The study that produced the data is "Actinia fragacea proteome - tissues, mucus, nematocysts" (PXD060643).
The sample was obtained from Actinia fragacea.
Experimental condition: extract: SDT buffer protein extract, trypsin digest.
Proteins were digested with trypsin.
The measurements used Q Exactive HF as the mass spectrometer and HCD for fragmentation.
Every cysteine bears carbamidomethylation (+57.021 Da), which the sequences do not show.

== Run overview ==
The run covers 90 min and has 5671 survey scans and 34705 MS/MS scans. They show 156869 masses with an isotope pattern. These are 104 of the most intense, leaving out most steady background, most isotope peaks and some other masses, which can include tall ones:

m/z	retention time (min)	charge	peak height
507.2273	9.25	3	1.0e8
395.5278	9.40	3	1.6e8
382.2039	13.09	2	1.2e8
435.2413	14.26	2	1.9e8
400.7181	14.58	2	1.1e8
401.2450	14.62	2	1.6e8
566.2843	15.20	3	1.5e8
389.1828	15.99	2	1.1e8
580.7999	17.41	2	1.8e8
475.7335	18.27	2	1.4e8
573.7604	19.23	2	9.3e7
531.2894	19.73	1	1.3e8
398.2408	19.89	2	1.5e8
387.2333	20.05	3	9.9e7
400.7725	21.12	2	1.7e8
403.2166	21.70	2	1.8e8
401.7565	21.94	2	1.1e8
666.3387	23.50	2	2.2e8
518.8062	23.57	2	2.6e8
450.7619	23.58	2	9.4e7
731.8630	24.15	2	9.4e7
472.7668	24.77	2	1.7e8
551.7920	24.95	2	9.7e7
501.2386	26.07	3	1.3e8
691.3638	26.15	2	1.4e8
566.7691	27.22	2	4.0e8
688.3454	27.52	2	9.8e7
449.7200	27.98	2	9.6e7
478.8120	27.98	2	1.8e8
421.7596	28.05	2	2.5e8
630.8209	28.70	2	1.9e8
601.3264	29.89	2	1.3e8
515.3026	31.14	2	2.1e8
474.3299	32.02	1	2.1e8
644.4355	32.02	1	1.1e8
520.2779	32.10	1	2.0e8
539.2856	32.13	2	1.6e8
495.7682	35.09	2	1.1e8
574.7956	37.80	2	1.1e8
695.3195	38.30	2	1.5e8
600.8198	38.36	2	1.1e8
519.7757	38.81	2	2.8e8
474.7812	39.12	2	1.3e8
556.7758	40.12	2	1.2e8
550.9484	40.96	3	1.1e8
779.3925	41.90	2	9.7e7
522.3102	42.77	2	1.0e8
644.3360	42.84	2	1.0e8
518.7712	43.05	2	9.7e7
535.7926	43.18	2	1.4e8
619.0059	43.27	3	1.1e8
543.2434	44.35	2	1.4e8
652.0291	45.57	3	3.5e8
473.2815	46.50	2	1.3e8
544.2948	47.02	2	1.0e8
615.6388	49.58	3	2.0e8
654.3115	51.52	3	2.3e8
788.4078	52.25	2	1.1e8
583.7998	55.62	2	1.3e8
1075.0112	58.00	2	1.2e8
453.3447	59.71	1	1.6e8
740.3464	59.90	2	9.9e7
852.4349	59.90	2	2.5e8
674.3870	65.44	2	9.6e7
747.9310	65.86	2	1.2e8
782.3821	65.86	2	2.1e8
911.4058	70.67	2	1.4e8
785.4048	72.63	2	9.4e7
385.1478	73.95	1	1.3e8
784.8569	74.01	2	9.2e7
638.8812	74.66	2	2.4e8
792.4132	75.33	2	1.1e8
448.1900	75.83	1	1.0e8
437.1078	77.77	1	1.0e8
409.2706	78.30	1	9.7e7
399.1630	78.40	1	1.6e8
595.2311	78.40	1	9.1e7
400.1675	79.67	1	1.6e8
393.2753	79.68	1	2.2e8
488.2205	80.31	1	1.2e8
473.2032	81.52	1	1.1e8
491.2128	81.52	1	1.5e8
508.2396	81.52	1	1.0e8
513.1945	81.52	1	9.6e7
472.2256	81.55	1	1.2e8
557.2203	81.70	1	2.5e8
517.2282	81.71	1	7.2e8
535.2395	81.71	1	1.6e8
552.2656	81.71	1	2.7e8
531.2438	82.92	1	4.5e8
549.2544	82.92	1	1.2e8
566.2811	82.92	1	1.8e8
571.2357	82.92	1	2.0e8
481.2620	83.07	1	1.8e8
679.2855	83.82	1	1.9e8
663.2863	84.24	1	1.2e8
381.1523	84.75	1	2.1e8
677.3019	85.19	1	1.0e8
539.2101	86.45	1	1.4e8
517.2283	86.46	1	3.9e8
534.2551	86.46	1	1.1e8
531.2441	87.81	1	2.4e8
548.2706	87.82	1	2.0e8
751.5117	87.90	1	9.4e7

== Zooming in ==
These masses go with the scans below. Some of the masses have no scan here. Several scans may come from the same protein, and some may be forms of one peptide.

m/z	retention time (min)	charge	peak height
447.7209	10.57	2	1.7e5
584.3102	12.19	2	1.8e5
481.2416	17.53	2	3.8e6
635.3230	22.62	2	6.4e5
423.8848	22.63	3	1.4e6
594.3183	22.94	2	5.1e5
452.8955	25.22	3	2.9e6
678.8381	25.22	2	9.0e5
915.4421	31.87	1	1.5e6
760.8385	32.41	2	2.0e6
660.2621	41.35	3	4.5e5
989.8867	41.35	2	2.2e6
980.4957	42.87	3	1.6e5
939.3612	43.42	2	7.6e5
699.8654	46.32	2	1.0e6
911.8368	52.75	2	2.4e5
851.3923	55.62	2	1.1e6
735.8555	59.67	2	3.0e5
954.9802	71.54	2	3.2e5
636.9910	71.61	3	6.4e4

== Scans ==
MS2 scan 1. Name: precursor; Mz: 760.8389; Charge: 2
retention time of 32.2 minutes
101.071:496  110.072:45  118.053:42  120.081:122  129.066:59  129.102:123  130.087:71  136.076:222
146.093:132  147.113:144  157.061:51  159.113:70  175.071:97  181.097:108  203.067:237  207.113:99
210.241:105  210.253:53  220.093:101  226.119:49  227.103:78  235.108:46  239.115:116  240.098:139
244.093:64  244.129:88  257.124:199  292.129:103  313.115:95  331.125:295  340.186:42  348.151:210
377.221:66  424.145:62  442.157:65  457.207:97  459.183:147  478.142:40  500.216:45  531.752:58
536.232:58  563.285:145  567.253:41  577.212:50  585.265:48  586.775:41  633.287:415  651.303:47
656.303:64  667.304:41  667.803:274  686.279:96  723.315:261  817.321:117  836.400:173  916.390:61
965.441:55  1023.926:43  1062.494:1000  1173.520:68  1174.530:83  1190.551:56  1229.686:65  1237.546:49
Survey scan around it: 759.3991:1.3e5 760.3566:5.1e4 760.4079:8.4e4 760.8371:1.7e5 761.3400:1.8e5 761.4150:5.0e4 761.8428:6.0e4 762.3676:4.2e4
First choice: SDQQPEICGEMVK - secure, 99%
From: Uncharacterized protein LOC116297886 (LOC116297886, A0A6P8I2N1, Actinia tenebrosa)
Assigned peaks: immonium Q = 101.071, y_1-H2O+ = 129.102, y_1-NH3+ = 130.087, y_1+ = 147.113, a_2+ = 175.071, b_2+ = 203.067, b_3-H2O+ = 313.115, b_3+ = 331.125, int. PEI = 340.186, y_3+ = 377.221, b_4-NH3+ = 442.157, b_4+ = 459.183, int. CGEM = 478.142, int. PEIC = 500.216, y_9++ = 531.752, y_5+ = 563.285, y_10-H2O++ = 586.775, int. PEICGE = 686.279, y_6+ = 723.315, y_7+ = 836.400, y_8+ = 965.441, y_9+ = 1062.494, y_10-NH3+ = 1173.520, y_10-NH3+ iso1 = 1174.530, y_10+ = 1190.551

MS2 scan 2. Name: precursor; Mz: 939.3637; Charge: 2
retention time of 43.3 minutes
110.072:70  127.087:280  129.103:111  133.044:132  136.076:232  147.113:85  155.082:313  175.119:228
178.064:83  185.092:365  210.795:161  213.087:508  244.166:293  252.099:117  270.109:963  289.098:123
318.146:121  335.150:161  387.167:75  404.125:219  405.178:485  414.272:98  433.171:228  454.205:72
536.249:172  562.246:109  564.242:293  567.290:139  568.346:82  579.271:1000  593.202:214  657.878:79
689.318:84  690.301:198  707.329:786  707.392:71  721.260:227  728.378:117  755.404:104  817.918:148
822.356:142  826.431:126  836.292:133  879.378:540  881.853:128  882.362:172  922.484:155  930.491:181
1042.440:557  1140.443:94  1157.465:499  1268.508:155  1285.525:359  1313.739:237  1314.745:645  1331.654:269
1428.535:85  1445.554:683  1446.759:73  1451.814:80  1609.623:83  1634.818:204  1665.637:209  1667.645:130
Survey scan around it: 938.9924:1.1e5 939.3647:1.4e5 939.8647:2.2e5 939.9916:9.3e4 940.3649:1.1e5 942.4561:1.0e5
First choice: DPGYCQDYGDQPFCR - secure, 99%
From: Uncharacterized protein LOC116297886 (LOC116297886, A0A6P8I2N1, Actinia tenebrosa)
Assigned peaks: int. PG-CO = 127.087, immonium C(cam) = 133.044, immonium Y = 136.076, int. PG = 155.082, y_1+ = 175.119, a_2+ = 185.092, b_2+ = 213.087, b_3-H2O+ = 252.099, b_3+ = 270.109, int. CQ = 289.098, int. PGY = 318.146, y_2+ = 335.150, int. CQD = 404.125, a_4+ = 405.178, b_4+ = 433.171, y_4-NH3+ = 562.246, y_4+ = 579.271, b_5+ = 593.202, y_5-NH3+ = 690.301, y_5+ = 707.329, b_6+ = 721.260, y_6+ = 822.356, b_7+ = 836.292, y_7+ = 879.378, y_14++ = 881.853, y_14++ iso1 = 882.362, y_8+ = 1042.440, y_9-NH3+ = 1140.443, y_9+ = 1157.465, y_10-NH3+ = 1268.508, y_10+ = 1285.525, y_11-NH3+ = 1428.535, y_11+ = 1445.554, y_13+ = 1665.637

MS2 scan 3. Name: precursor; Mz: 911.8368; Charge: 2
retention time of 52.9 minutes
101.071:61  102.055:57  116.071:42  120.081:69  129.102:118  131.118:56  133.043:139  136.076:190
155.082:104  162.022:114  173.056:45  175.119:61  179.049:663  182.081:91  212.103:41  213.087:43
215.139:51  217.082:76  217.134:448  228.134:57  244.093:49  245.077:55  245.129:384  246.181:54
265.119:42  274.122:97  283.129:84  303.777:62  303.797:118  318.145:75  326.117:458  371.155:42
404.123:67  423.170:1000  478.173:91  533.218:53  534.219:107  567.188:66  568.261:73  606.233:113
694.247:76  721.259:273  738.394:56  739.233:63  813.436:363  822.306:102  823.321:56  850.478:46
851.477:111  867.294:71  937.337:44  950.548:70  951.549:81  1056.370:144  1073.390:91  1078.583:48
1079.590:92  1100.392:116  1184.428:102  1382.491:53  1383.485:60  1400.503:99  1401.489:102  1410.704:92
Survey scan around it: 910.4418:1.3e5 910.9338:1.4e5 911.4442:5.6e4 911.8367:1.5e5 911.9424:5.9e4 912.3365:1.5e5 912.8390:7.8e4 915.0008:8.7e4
First choice: TDPGYCQDYGDQPFC - secure, 99%
From: Uncharacterized protein LOC116297886 (LOC116297886, A0A6P8I2N1, Actinia tenebrosa)
Assigned peaks: immonium Q = 101.071, immonium F = 120.081, immonium C(cam) = 133.043, immonium Y = 136.076, y_1+ = 179.049, b_2+ = 217.082, int. PGY = 318.145, y_2+ = 326.117, b_4+ = 371.155, int. CQD = 404.123, y_3+ = 423.170, int. PGYC = 478.173, y_4-H2O+ = 533.218, b_5+ = 534.219, int. YCQD = 567.188, int. PGYCQ = 606.233, b_6+ = 694.247, int. PGYCQD = 721.259, b_7+ = 822.306, b_8+ = 937.337, b_9+ = 1100.392, b_12-H2O+ = 1382.491, b_12-NH3+ = 1383.485, b_12+ = 1400.503

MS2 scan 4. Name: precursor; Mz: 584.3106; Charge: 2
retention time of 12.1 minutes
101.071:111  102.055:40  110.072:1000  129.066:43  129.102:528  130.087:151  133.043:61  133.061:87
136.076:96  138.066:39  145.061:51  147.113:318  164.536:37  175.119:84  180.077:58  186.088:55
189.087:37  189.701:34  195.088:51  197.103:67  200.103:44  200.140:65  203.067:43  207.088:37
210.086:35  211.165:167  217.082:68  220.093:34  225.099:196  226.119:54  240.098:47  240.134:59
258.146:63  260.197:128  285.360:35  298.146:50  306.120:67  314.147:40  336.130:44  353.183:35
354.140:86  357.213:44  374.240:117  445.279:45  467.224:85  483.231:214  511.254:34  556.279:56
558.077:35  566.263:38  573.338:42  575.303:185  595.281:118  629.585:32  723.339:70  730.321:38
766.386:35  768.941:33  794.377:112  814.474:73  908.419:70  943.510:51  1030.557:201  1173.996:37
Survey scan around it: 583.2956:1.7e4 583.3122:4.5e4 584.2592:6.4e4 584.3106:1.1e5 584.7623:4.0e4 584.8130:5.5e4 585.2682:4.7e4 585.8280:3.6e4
First choice: HSEIQQANLK - secure, 99%
From: Coatomer subunit beta' (LOC116298777, A0A6P8I3Q1, Actinia tenebrosa)
Assigned peaks: immonium Q = 101.071, immonium E = 102.055, immonium H = 110.072, y_1-H2O+ = 129.102, y_1-NH3+ = 130.087, y_1+ = 147.113, int. AN = 186.088, int. SE-CO = 189.087, a_2+ = 197.103, int. QA = 200.103, b_2-H2O+ = 207.088, int. SE = 217.082, b_2+ = 225.099, y_2+ = 260.197, b_5++ = 298.146, int. QAN = 314.147, b_3-H2O+ = 336.130, b_3+ = 354.140, y_3-NH3+ = 357.213, y_3+ = 374.240, y_4+ = 445.279, b_4+ = 467.224, b_9++ = 511.254, y_5+ = 573.338, parent-H2O++ = 575.303, b_5+ = 595.281, b_6+ = 723.339, a_7+ = 766.386, b_7+ = 794.377, y_7+ = 814.474, b_8+ = 908.419, y_8+ = 943.510, y_9+ = 1030.557

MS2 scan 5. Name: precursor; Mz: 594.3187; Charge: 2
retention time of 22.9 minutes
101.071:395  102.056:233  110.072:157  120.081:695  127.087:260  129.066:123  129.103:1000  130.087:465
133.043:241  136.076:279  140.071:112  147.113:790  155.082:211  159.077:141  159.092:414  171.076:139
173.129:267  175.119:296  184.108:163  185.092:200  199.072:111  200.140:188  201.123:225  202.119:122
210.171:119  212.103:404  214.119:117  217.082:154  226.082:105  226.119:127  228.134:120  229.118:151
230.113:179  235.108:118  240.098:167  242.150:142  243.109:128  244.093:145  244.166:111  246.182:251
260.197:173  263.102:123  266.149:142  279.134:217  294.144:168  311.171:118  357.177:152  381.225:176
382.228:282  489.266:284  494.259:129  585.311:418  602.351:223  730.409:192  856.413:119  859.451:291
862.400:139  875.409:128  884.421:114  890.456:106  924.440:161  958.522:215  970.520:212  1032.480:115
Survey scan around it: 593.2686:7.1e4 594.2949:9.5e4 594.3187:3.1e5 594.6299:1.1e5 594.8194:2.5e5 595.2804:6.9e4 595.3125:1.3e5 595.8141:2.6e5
First choice: QTVEQLNEVK - secure, 99%
From: Early endosome antigen 1-like (LOC116303071, A0A6P8IPU7, Actinia tenebrosa)
Assigned peaks: a_1+ = 101.071, immonium E = 102.056, y_1-H2O+ = 129.103, y_1-NH3+ = 130.087, y_1+ = 147.113, a_2+ = 202.119, b_2-H2O+ = 212.103, b_2+ = 230.113, y_2+ = 246.182, b_3-H2O+ = 311.171, int. VEQ = 357.177, y_4+ = 489.266, parent-H2O++ = 585.311, y_5+ = 602.351, y_6+ = 730.409, y_7+ = 859.451, b_8-H2O+ = 924.440, y_8+ = 958.522

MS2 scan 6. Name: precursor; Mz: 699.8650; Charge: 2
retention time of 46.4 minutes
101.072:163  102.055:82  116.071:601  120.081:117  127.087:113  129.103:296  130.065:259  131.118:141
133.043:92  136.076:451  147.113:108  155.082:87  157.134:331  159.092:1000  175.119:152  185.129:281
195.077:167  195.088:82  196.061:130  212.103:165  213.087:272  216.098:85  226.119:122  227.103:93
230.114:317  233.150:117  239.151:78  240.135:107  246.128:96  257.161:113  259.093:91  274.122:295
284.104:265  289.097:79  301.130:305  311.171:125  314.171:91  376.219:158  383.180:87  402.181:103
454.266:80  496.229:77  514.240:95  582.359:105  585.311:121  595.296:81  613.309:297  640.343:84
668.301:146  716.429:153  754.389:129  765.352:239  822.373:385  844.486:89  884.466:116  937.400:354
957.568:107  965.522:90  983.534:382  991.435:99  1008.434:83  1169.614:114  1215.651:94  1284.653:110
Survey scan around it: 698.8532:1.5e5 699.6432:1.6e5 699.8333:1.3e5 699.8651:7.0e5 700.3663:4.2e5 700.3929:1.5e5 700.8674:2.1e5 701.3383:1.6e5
First choice: LCQKPLGSVWNP - secure, 99%
From: Uncharacterized protein LOC116297886 (LOC116297886, A0A6P8I2N1, Actinia tenebrosa)
Assigned peaks: immonium Q = 101.072, y_1+ = 116.071, immonium C(cam) = 133.043, immonium W = 159.092, y_2-H2O+ = 212.103, y_2-NH3+ = 213.087, y_2+ = 230.114, a_2+ = 246.128, b_2+ = 274.122, b_3+ = 402.181, int. PLGSV = 454.266, b_10++ = 585.311, int. PLGSVW = 640.343, y_7-H2O+ = 754.389, b_8+ = 884.466, b_9-H2O+ = 965.522, b_9+ = 983.534, b_10+ = 1169.614
Likely co-fragmented peptide: ALEELQLQVTQK, charge 2, m/z 700.40; its peaks: y_1+ = 147.113, b_2+ = 185.129, b_3+ = 314.171, y_3+ = 376.219, y_6+ = 716.429, y_7+ = 844.486, y_8+ = 957.568, y_10+ = 1215.651

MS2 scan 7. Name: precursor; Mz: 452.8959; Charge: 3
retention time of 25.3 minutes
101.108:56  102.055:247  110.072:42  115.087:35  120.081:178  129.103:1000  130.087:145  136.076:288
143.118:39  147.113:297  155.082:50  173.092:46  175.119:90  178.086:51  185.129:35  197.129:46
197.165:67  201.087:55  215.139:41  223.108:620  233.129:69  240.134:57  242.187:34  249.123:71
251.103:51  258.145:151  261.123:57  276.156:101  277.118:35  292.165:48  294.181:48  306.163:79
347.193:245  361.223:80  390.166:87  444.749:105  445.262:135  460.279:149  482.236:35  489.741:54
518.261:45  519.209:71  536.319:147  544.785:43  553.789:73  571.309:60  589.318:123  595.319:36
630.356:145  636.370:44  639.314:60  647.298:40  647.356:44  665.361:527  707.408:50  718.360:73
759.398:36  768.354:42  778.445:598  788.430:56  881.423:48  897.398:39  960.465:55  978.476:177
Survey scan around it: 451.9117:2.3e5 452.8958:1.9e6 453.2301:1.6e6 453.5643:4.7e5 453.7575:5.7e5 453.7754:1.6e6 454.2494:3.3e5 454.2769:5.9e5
First choice: SYKPYEELAEK - secure, 99%
From: Hemicentin-2-like (LOC116286844, A0A6P8H9X0, Actinia tenebrosa)
Assigned peaks: immonium K = 101.108, immonium E = 102.055, y_1-H2O+ = 129.103, y_1-NH3+ = 130.087, immonium Y = 136.076, y_1+ = 147.113, a_2+ = 223.108, b_2+ = 251.103, y_2-H2O+ = 258.145, y_2+ = 276.156, y_3+ = 347.193, int. PYE = 390.166, y_4+ = 460.279, y_8++ = 489.741, int. KPYE = 518.261, int. PYEE = 519.209, y_9-H2O++ = 544.785, y_9++ = 553.789, y_5-H2O+ = 571.309, y_5+ = 589.318, b_5+ = 639.314, y_6+ = 718.360, b_6+ = 768.354, y_7+ = 881.423, b_7+ = 897.398, y_8-H2O+ = 960.465, y_8+ = 978.476

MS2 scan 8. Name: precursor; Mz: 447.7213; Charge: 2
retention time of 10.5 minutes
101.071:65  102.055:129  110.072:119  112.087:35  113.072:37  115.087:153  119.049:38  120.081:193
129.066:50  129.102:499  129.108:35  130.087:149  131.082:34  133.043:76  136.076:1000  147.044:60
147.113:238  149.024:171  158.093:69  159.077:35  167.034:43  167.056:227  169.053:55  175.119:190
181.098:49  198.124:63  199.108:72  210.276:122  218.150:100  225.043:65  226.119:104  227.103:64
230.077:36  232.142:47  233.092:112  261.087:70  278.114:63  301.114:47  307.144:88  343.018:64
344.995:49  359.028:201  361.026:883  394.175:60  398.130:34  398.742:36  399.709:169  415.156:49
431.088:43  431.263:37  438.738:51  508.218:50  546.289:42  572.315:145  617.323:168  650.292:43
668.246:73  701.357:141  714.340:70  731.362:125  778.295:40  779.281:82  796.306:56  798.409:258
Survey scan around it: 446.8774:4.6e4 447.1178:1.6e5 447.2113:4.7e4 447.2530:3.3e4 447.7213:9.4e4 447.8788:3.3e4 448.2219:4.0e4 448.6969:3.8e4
First choice: YNADNVAK - secure, 99%
From: Coatomer subunit beta' (LOC116298777, A0A6P8I3Q1, Actinia tenebrosa)
Assigned peaks: y_1-H2O+ = 129.102, y_1-NH3+ = 130.087, immonium Y = 136.076, y_1+ = 147.113, y_2+ = 218.150, b_2-NH3+ = 261.087, b_2+ = 278.114, int. NAD = 301.114, int. NADN = 415.156, y_4+ = 431.263, y_5+ = 546.289, y_6+ = 617.323, y_7-NH3+ = 714.340, y_7+ = 731.362

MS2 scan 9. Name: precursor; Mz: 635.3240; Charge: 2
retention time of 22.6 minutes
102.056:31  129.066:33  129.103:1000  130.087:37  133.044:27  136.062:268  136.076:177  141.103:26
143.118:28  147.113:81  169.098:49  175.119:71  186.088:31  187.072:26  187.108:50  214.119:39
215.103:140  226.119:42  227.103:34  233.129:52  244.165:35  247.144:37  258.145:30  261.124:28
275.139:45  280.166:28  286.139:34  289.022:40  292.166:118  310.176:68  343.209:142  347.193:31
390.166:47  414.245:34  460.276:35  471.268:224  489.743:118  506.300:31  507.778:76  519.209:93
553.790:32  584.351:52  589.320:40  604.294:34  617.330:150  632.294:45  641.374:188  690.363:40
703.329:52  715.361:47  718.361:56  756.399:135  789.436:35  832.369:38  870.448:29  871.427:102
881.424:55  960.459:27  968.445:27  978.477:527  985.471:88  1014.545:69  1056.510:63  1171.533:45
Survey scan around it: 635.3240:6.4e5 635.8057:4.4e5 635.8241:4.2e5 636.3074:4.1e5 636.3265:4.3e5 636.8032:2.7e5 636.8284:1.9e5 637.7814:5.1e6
Relative to scan 7, this peptide measures about 87.03 Da lighter. Shared peaks include scan 7's y_3+, y_4+, y_5+, y_6+, y_7+, y_8+, y_8++ and y_9++.
First choice: YKPYEELAEK - secure, 99%
From: Hemicentin-2-like (LOC116286844, A0A6P8H9X0, Actinia tenebrosa)
Assigned peaks: immonium E = 102.056, y_1-H2O+ = 129.103, y_1-NH3+ = 130.087, immonium Y = 136.076, y_1+ = 147.113, y_2-H2O+ = 258.145, b_2-NH3+ = 275.139, b_2+ = 292.166, y_3+ = 347.193, int. PYE = 390.166, y_4+ = 460.276, y_8++ = 489.743, int. PYEE = 519.209, y_9++ = 553.790, y_5+ = 589.320, int. PYEEL = 632.294, int. PYEELA = 703.329, y_6+ = 718.361, y_7+ = 881.424, y_8-H2O+ = 960.459, y_8+ = 978.477

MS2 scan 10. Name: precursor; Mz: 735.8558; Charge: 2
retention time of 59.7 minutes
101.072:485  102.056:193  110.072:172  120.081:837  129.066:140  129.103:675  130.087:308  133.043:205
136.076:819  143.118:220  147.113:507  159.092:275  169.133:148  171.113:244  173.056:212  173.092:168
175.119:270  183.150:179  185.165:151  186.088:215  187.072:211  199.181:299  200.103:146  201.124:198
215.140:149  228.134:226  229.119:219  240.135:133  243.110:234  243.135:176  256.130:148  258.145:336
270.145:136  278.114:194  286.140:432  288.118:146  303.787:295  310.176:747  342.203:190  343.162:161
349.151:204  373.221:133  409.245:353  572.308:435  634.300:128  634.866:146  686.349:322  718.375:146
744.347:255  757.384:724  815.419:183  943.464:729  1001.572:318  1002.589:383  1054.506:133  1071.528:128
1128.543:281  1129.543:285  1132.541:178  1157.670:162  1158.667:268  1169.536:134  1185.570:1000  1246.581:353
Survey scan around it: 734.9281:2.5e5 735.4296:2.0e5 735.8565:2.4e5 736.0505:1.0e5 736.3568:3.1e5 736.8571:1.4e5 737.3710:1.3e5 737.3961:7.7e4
First choice: DGIGGQWANYVYK - secure, 99%
From: Hemicentin-1-like (LOC116294675, A0A6P8I004, Actinia tenebrosa)
Assigned peaks: immonium Q = 101.072, y_1-H2O+ = 129.103, y_1-NH3+ = 130.087, immonium Y = 136.076, int. GI-CO = 143.118, y_1+ = 147.113, immonium W = 159.092, int. GI = 171.113, b_2+ = 173.056, int. GQ = 186.088, int. GIG = 228.134, int. GGQ = 243.110, a_3+ = 258.145, int. NY = 278.114, b_3+ = 286.140, y_2+ = 310.176, b_4+ = 343.162, int. ANY = 349.151, y_3+ = 409.245, y_4+ = 572.308, y_5+ = 686.349, y_6+ = 757.384, y_7+ = 943.464, y_8-NH3+ = 1054.506, y_8+ = 1071.528, y_9+ = 1128.543, y_9+ iso1 = 1129.543, y_10+ = 1185.570

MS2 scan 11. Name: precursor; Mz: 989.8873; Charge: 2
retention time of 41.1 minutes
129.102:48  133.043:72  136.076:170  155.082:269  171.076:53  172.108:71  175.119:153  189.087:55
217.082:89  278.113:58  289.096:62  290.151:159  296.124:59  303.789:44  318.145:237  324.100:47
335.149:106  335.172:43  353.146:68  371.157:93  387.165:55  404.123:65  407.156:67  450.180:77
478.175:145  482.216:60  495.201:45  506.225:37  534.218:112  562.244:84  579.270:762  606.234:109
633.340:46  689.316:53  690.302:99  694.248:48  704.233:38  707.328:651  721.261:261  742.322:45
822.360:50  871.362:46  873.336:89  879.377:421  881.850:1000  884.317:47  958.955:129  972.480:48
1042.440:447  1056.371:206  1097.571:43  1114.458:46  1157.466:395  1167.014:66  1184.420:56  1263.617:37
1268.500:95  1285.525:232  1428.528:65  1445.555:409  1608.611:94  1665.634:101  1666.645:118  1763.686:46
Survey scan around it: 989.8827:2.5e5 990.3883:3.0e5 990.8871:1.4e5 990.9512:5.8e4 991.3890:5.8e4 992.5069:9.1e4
Relative to scan 2, the neutral mass is about 101.05 Da heavier. Recurring here: that scan's y_6+, y_7+, y_8+, y_9+, y_10+, y_11+, y_13+ and y_14++. Shifted by that mass: that scan's b_3+ to 371.157 (b_4+ here), b_4+ to 534.218 (b_5+ here), b_5+ to 694.248 (b_6+ here).
First choice: TDPGYCQDYGDQPFCR - secure, 99%
From: Uncharacterized protein LOC116297886 (LOC116297886, A0A6P8I2N1, Actinia tenebrosa)
Assigned peaks: immonium C(cam) = 133.043, immonium Y = 136.076, int. PG = 155.082, y_1+ = 175.119, a_2+ = 189.087, b_2+ = 217.082, int. CQ = 289.096, b_3-H2O+ = 296.124, int. PGY = 318.145, int. YC = 324.100, y_2+ = 335.149, b_4-H2O+ = 353.146, b_4+ = 371.157, int. CQD = 404.123, int. QDY = 407.156, int. PGYC = 478.175, y_3+ = 482.216, a_5+ = 506.225, b_5+ = 534.218, y_4-NH3+ = 562.244, y_4+ = 579.270, int. PGYCQ = 606.234, y_5-NH3+ = 690.302, b_6+ = 694.248, y_5+ = 707.328, int. PGYCQD = 721.261, y_6+ = 822.360, y_14-NH3++ = 873.336, y_7+ = 879.377, y_14++ = 881.850, y_8+ = 1042.440, y_9+ = 1157.466, y_10-NH3+ = 1268.500, y_10+ = 1285.525, y_11-NH3+ = 1428.528, y_11+ = 1445.555, y_12+ = 1608.611, y_13+ = 1665.634, y_13+ iso1 = 1666.645

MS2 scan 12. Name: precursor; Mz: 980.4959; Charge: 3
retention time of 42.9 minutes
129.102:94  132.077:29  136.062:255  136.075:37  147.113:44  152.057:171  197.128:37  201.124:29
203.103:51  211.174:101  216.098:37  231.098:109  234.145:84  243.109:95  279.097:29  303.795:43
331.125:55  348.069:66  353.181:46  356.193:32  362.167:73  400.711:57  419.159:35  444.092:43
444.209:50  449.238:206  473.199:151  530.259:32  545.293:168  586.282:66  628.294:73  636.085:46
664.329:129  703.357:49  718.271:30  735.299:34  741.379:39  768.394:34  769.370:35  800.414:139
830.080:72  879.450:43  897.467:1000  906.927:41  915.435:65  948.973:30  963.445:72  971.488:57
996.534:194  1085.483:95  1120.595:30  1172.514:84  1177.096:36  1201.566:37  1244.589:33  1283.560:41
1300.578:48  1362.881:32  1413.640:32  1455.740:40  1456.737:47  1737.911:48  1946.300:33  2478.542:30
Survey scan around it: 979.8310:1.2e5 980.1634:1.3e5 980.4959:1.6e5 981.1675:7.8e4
First choice: TENQINSNTAKPSISN(deam)EIVPPSAPVDSK isolated at M+1 - favoured, 80%; TENQINSN(deam)TAKPSISNEIVPPSAPVDSK isolated at M+1 - outside chance, 5%; other - outside chance, 15%
From: Eukaryotic translation initiation factor 4 gamma 2 (LOC116289948, A0A6P8HAW6, Actinia tenebrosa)
Assigned peaks, assuming the first: y_1-H2O+ = 129.102, y_1+ = 147.113, int. VP = 197.128, int. SI = 201.124, a_2+ = 203.103, int. NT = 216.098, b_2+ = 231.098, y_2+ = 234.145, int. NQ = 243.109, int. PPSA = 353.181, int. NQI = 356.193, y_8++ = 400.711, y_9++ = 449.238, b_4+ = 473.199, y_5+ = 545.293, b_5+ = 586.282, y_7+ = 703.357, y_15-H2O++ = 768.394, y_8+ = 800.414, y_9-H2O+ = 879.450, y_9+ = 897.467, b_17++ = 915.435, y_10+ = 996.534, y_23++ = 1177.096

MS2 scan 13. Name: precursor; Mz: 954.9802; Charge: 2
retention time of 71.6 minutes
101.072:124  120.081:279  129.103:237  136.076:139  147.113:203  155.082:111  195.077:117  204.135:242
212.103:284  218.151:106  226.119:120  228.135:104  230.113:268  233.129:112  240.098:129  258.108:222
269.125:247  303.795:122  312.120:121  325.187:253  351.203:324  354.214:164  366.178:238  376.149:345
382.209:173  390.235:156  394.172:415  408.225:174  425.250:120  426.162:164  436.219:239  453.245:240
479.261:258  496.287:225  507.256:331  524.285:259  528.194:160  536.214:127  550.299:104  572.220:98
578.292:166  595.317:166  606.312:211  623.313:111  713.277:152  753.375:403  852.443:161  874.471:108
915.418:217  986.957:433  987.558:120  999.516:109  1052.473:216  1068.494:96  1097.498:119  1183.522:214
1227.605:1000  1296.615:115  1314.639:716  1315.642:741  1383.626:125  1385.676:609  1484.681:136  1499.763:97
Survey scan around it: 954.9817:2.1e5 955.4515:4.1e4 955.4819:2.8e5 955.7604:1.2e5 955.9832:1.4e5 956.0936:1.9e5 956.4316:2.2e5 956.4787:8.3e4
First choice: AAGPNIASPMFVFTDATAK - secure, 99%
From: Hemicentin-2-like (LOC116286844, A0A6P8H9X0, Actinia tenebrosa)
Assigned peaks: immonium F = 120.081, y_1-H2O+ = 129.103, y_1+ = 147.113, y_2+ = 218.151, int. AGP = 226.119, int. GPN = 269.125, int. PNI = 325.187, int. GPNI = 382.209, y_4+ = 390.235, b_5-NH3+ = 394.172, a_6+ = 496.287, b_6-NH3+ = 507.256, b_6+ = 524.285, b_7-NH3+ = 578.292, b_7+ = 595.317, y_6+ = 606.312, y_7+ = 753.375, y_8+ = 852.443, y_9+ = 999.516, y_11+ = 1227.605, y_12-H2O+ = 1296.615, y_12+ = 1314.639, y_12+ iso1 = 1315.642, y_13+ = 1385.676

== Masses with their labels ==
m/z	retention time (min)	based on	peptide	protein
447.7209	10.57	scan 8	YNADNVAK	Coatomer subunit beta' (A0A6P8I3Q1)
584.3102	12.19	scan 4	HSEIQQANLK	Coatomer subunit beta' (A0A6P8I3Q1)
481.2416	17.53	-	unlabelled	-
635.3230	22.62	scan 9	YKPYEELAEK	Hemicentin-2-like (A0A6P8H9X0)
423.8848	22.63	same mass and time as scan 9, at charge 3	YKPYEELAEK	Hemicentin-2-like (A0A6P8H9X0)
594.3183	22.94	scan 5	QTVEQLNEVK	Early endosome antigen 1-like (A0A6P8IPU7)
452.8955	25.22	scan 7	SYKPYEELAEK	Hemicentin-2-like (A0A6P8H9X0)
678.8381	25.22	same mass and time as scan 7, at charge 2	SYKPYEELAEK	Hemicentin-2-like (A0A6P8H9X0)
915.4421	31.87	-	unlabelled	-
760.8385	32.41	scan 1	SDQQPEICGEMVK	Uncharacterized protein LOC116297886 (A0A6P8I2N1)
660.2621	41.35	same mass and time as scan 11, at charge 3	TDPGYCQDYGDQPFCR	Uncharacterized protein LOC116297886 (A0A6P8I2N1)
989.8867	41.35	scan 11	TDPGYCQDYGDQPFCR	Uncharacterized protein LOC116297886 (A0A6P8I2N1)
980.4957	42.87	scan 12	TENQINSNTAKPSISN(deam)EIVPPSAPVDSK isolated at M+1 (uncertain)	Eukaryotic translation initiation factor 4 gamma 2 (A0A6P8HAW6)
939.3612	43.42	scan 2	DPGYCQDYGDQPFCR	Uncharacterized protein LOC116297886 (A0A6P8I2N1)
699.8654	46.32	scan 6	LCQKPLGSVWNP	Uncharacterized protein LOC116297886 (A0A6P8I2N1)
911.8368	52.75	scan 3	TDPGYCQDYGDQPFC	Uncharacterized protein LOC116297886 (A0A6P8I2N1)
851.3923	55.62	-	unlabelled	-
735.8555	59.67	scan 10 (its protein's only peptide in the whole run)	DGIGGQWANYVYK	Hemicentin-1-like (A0A6P8I004) (rests on one peptide)
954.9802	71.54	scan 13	AAGPNIASPMFVFTDATAK	Hemicentin-2-like (A0A6P8H9X0)
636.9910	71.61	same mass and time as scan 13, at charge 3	AAGPNIASPMFVFTDATAK	Hemicentin-2-like (A0A6P8H9X0)

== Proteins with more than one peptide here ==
- Scans 1, 2, 3, 6 and 11: 5 peptides of Uncharacterized protein LOC116297886 (LOC116297886, A0A6P8I2N1, Actinia tenebrosa). These scans cover residues 49-77 and 133-144 of its 144 residues.
- Scans 4 and 8: 2 peptides of Coatomer subunit beta' (LOC116298777, A0A6P8I3Q1, Actinia tenebrosa). These scans cover residues 319-328 and 489-496 of its 966 residues.
- Scans 7, 9 and 13: 3 peptides of Hemicentin-2-like (LOC116286844, A0A6P8H9X0, Actinia tenebrosa). These scans cover residues 189-207 and 241-251 of its 601 residues.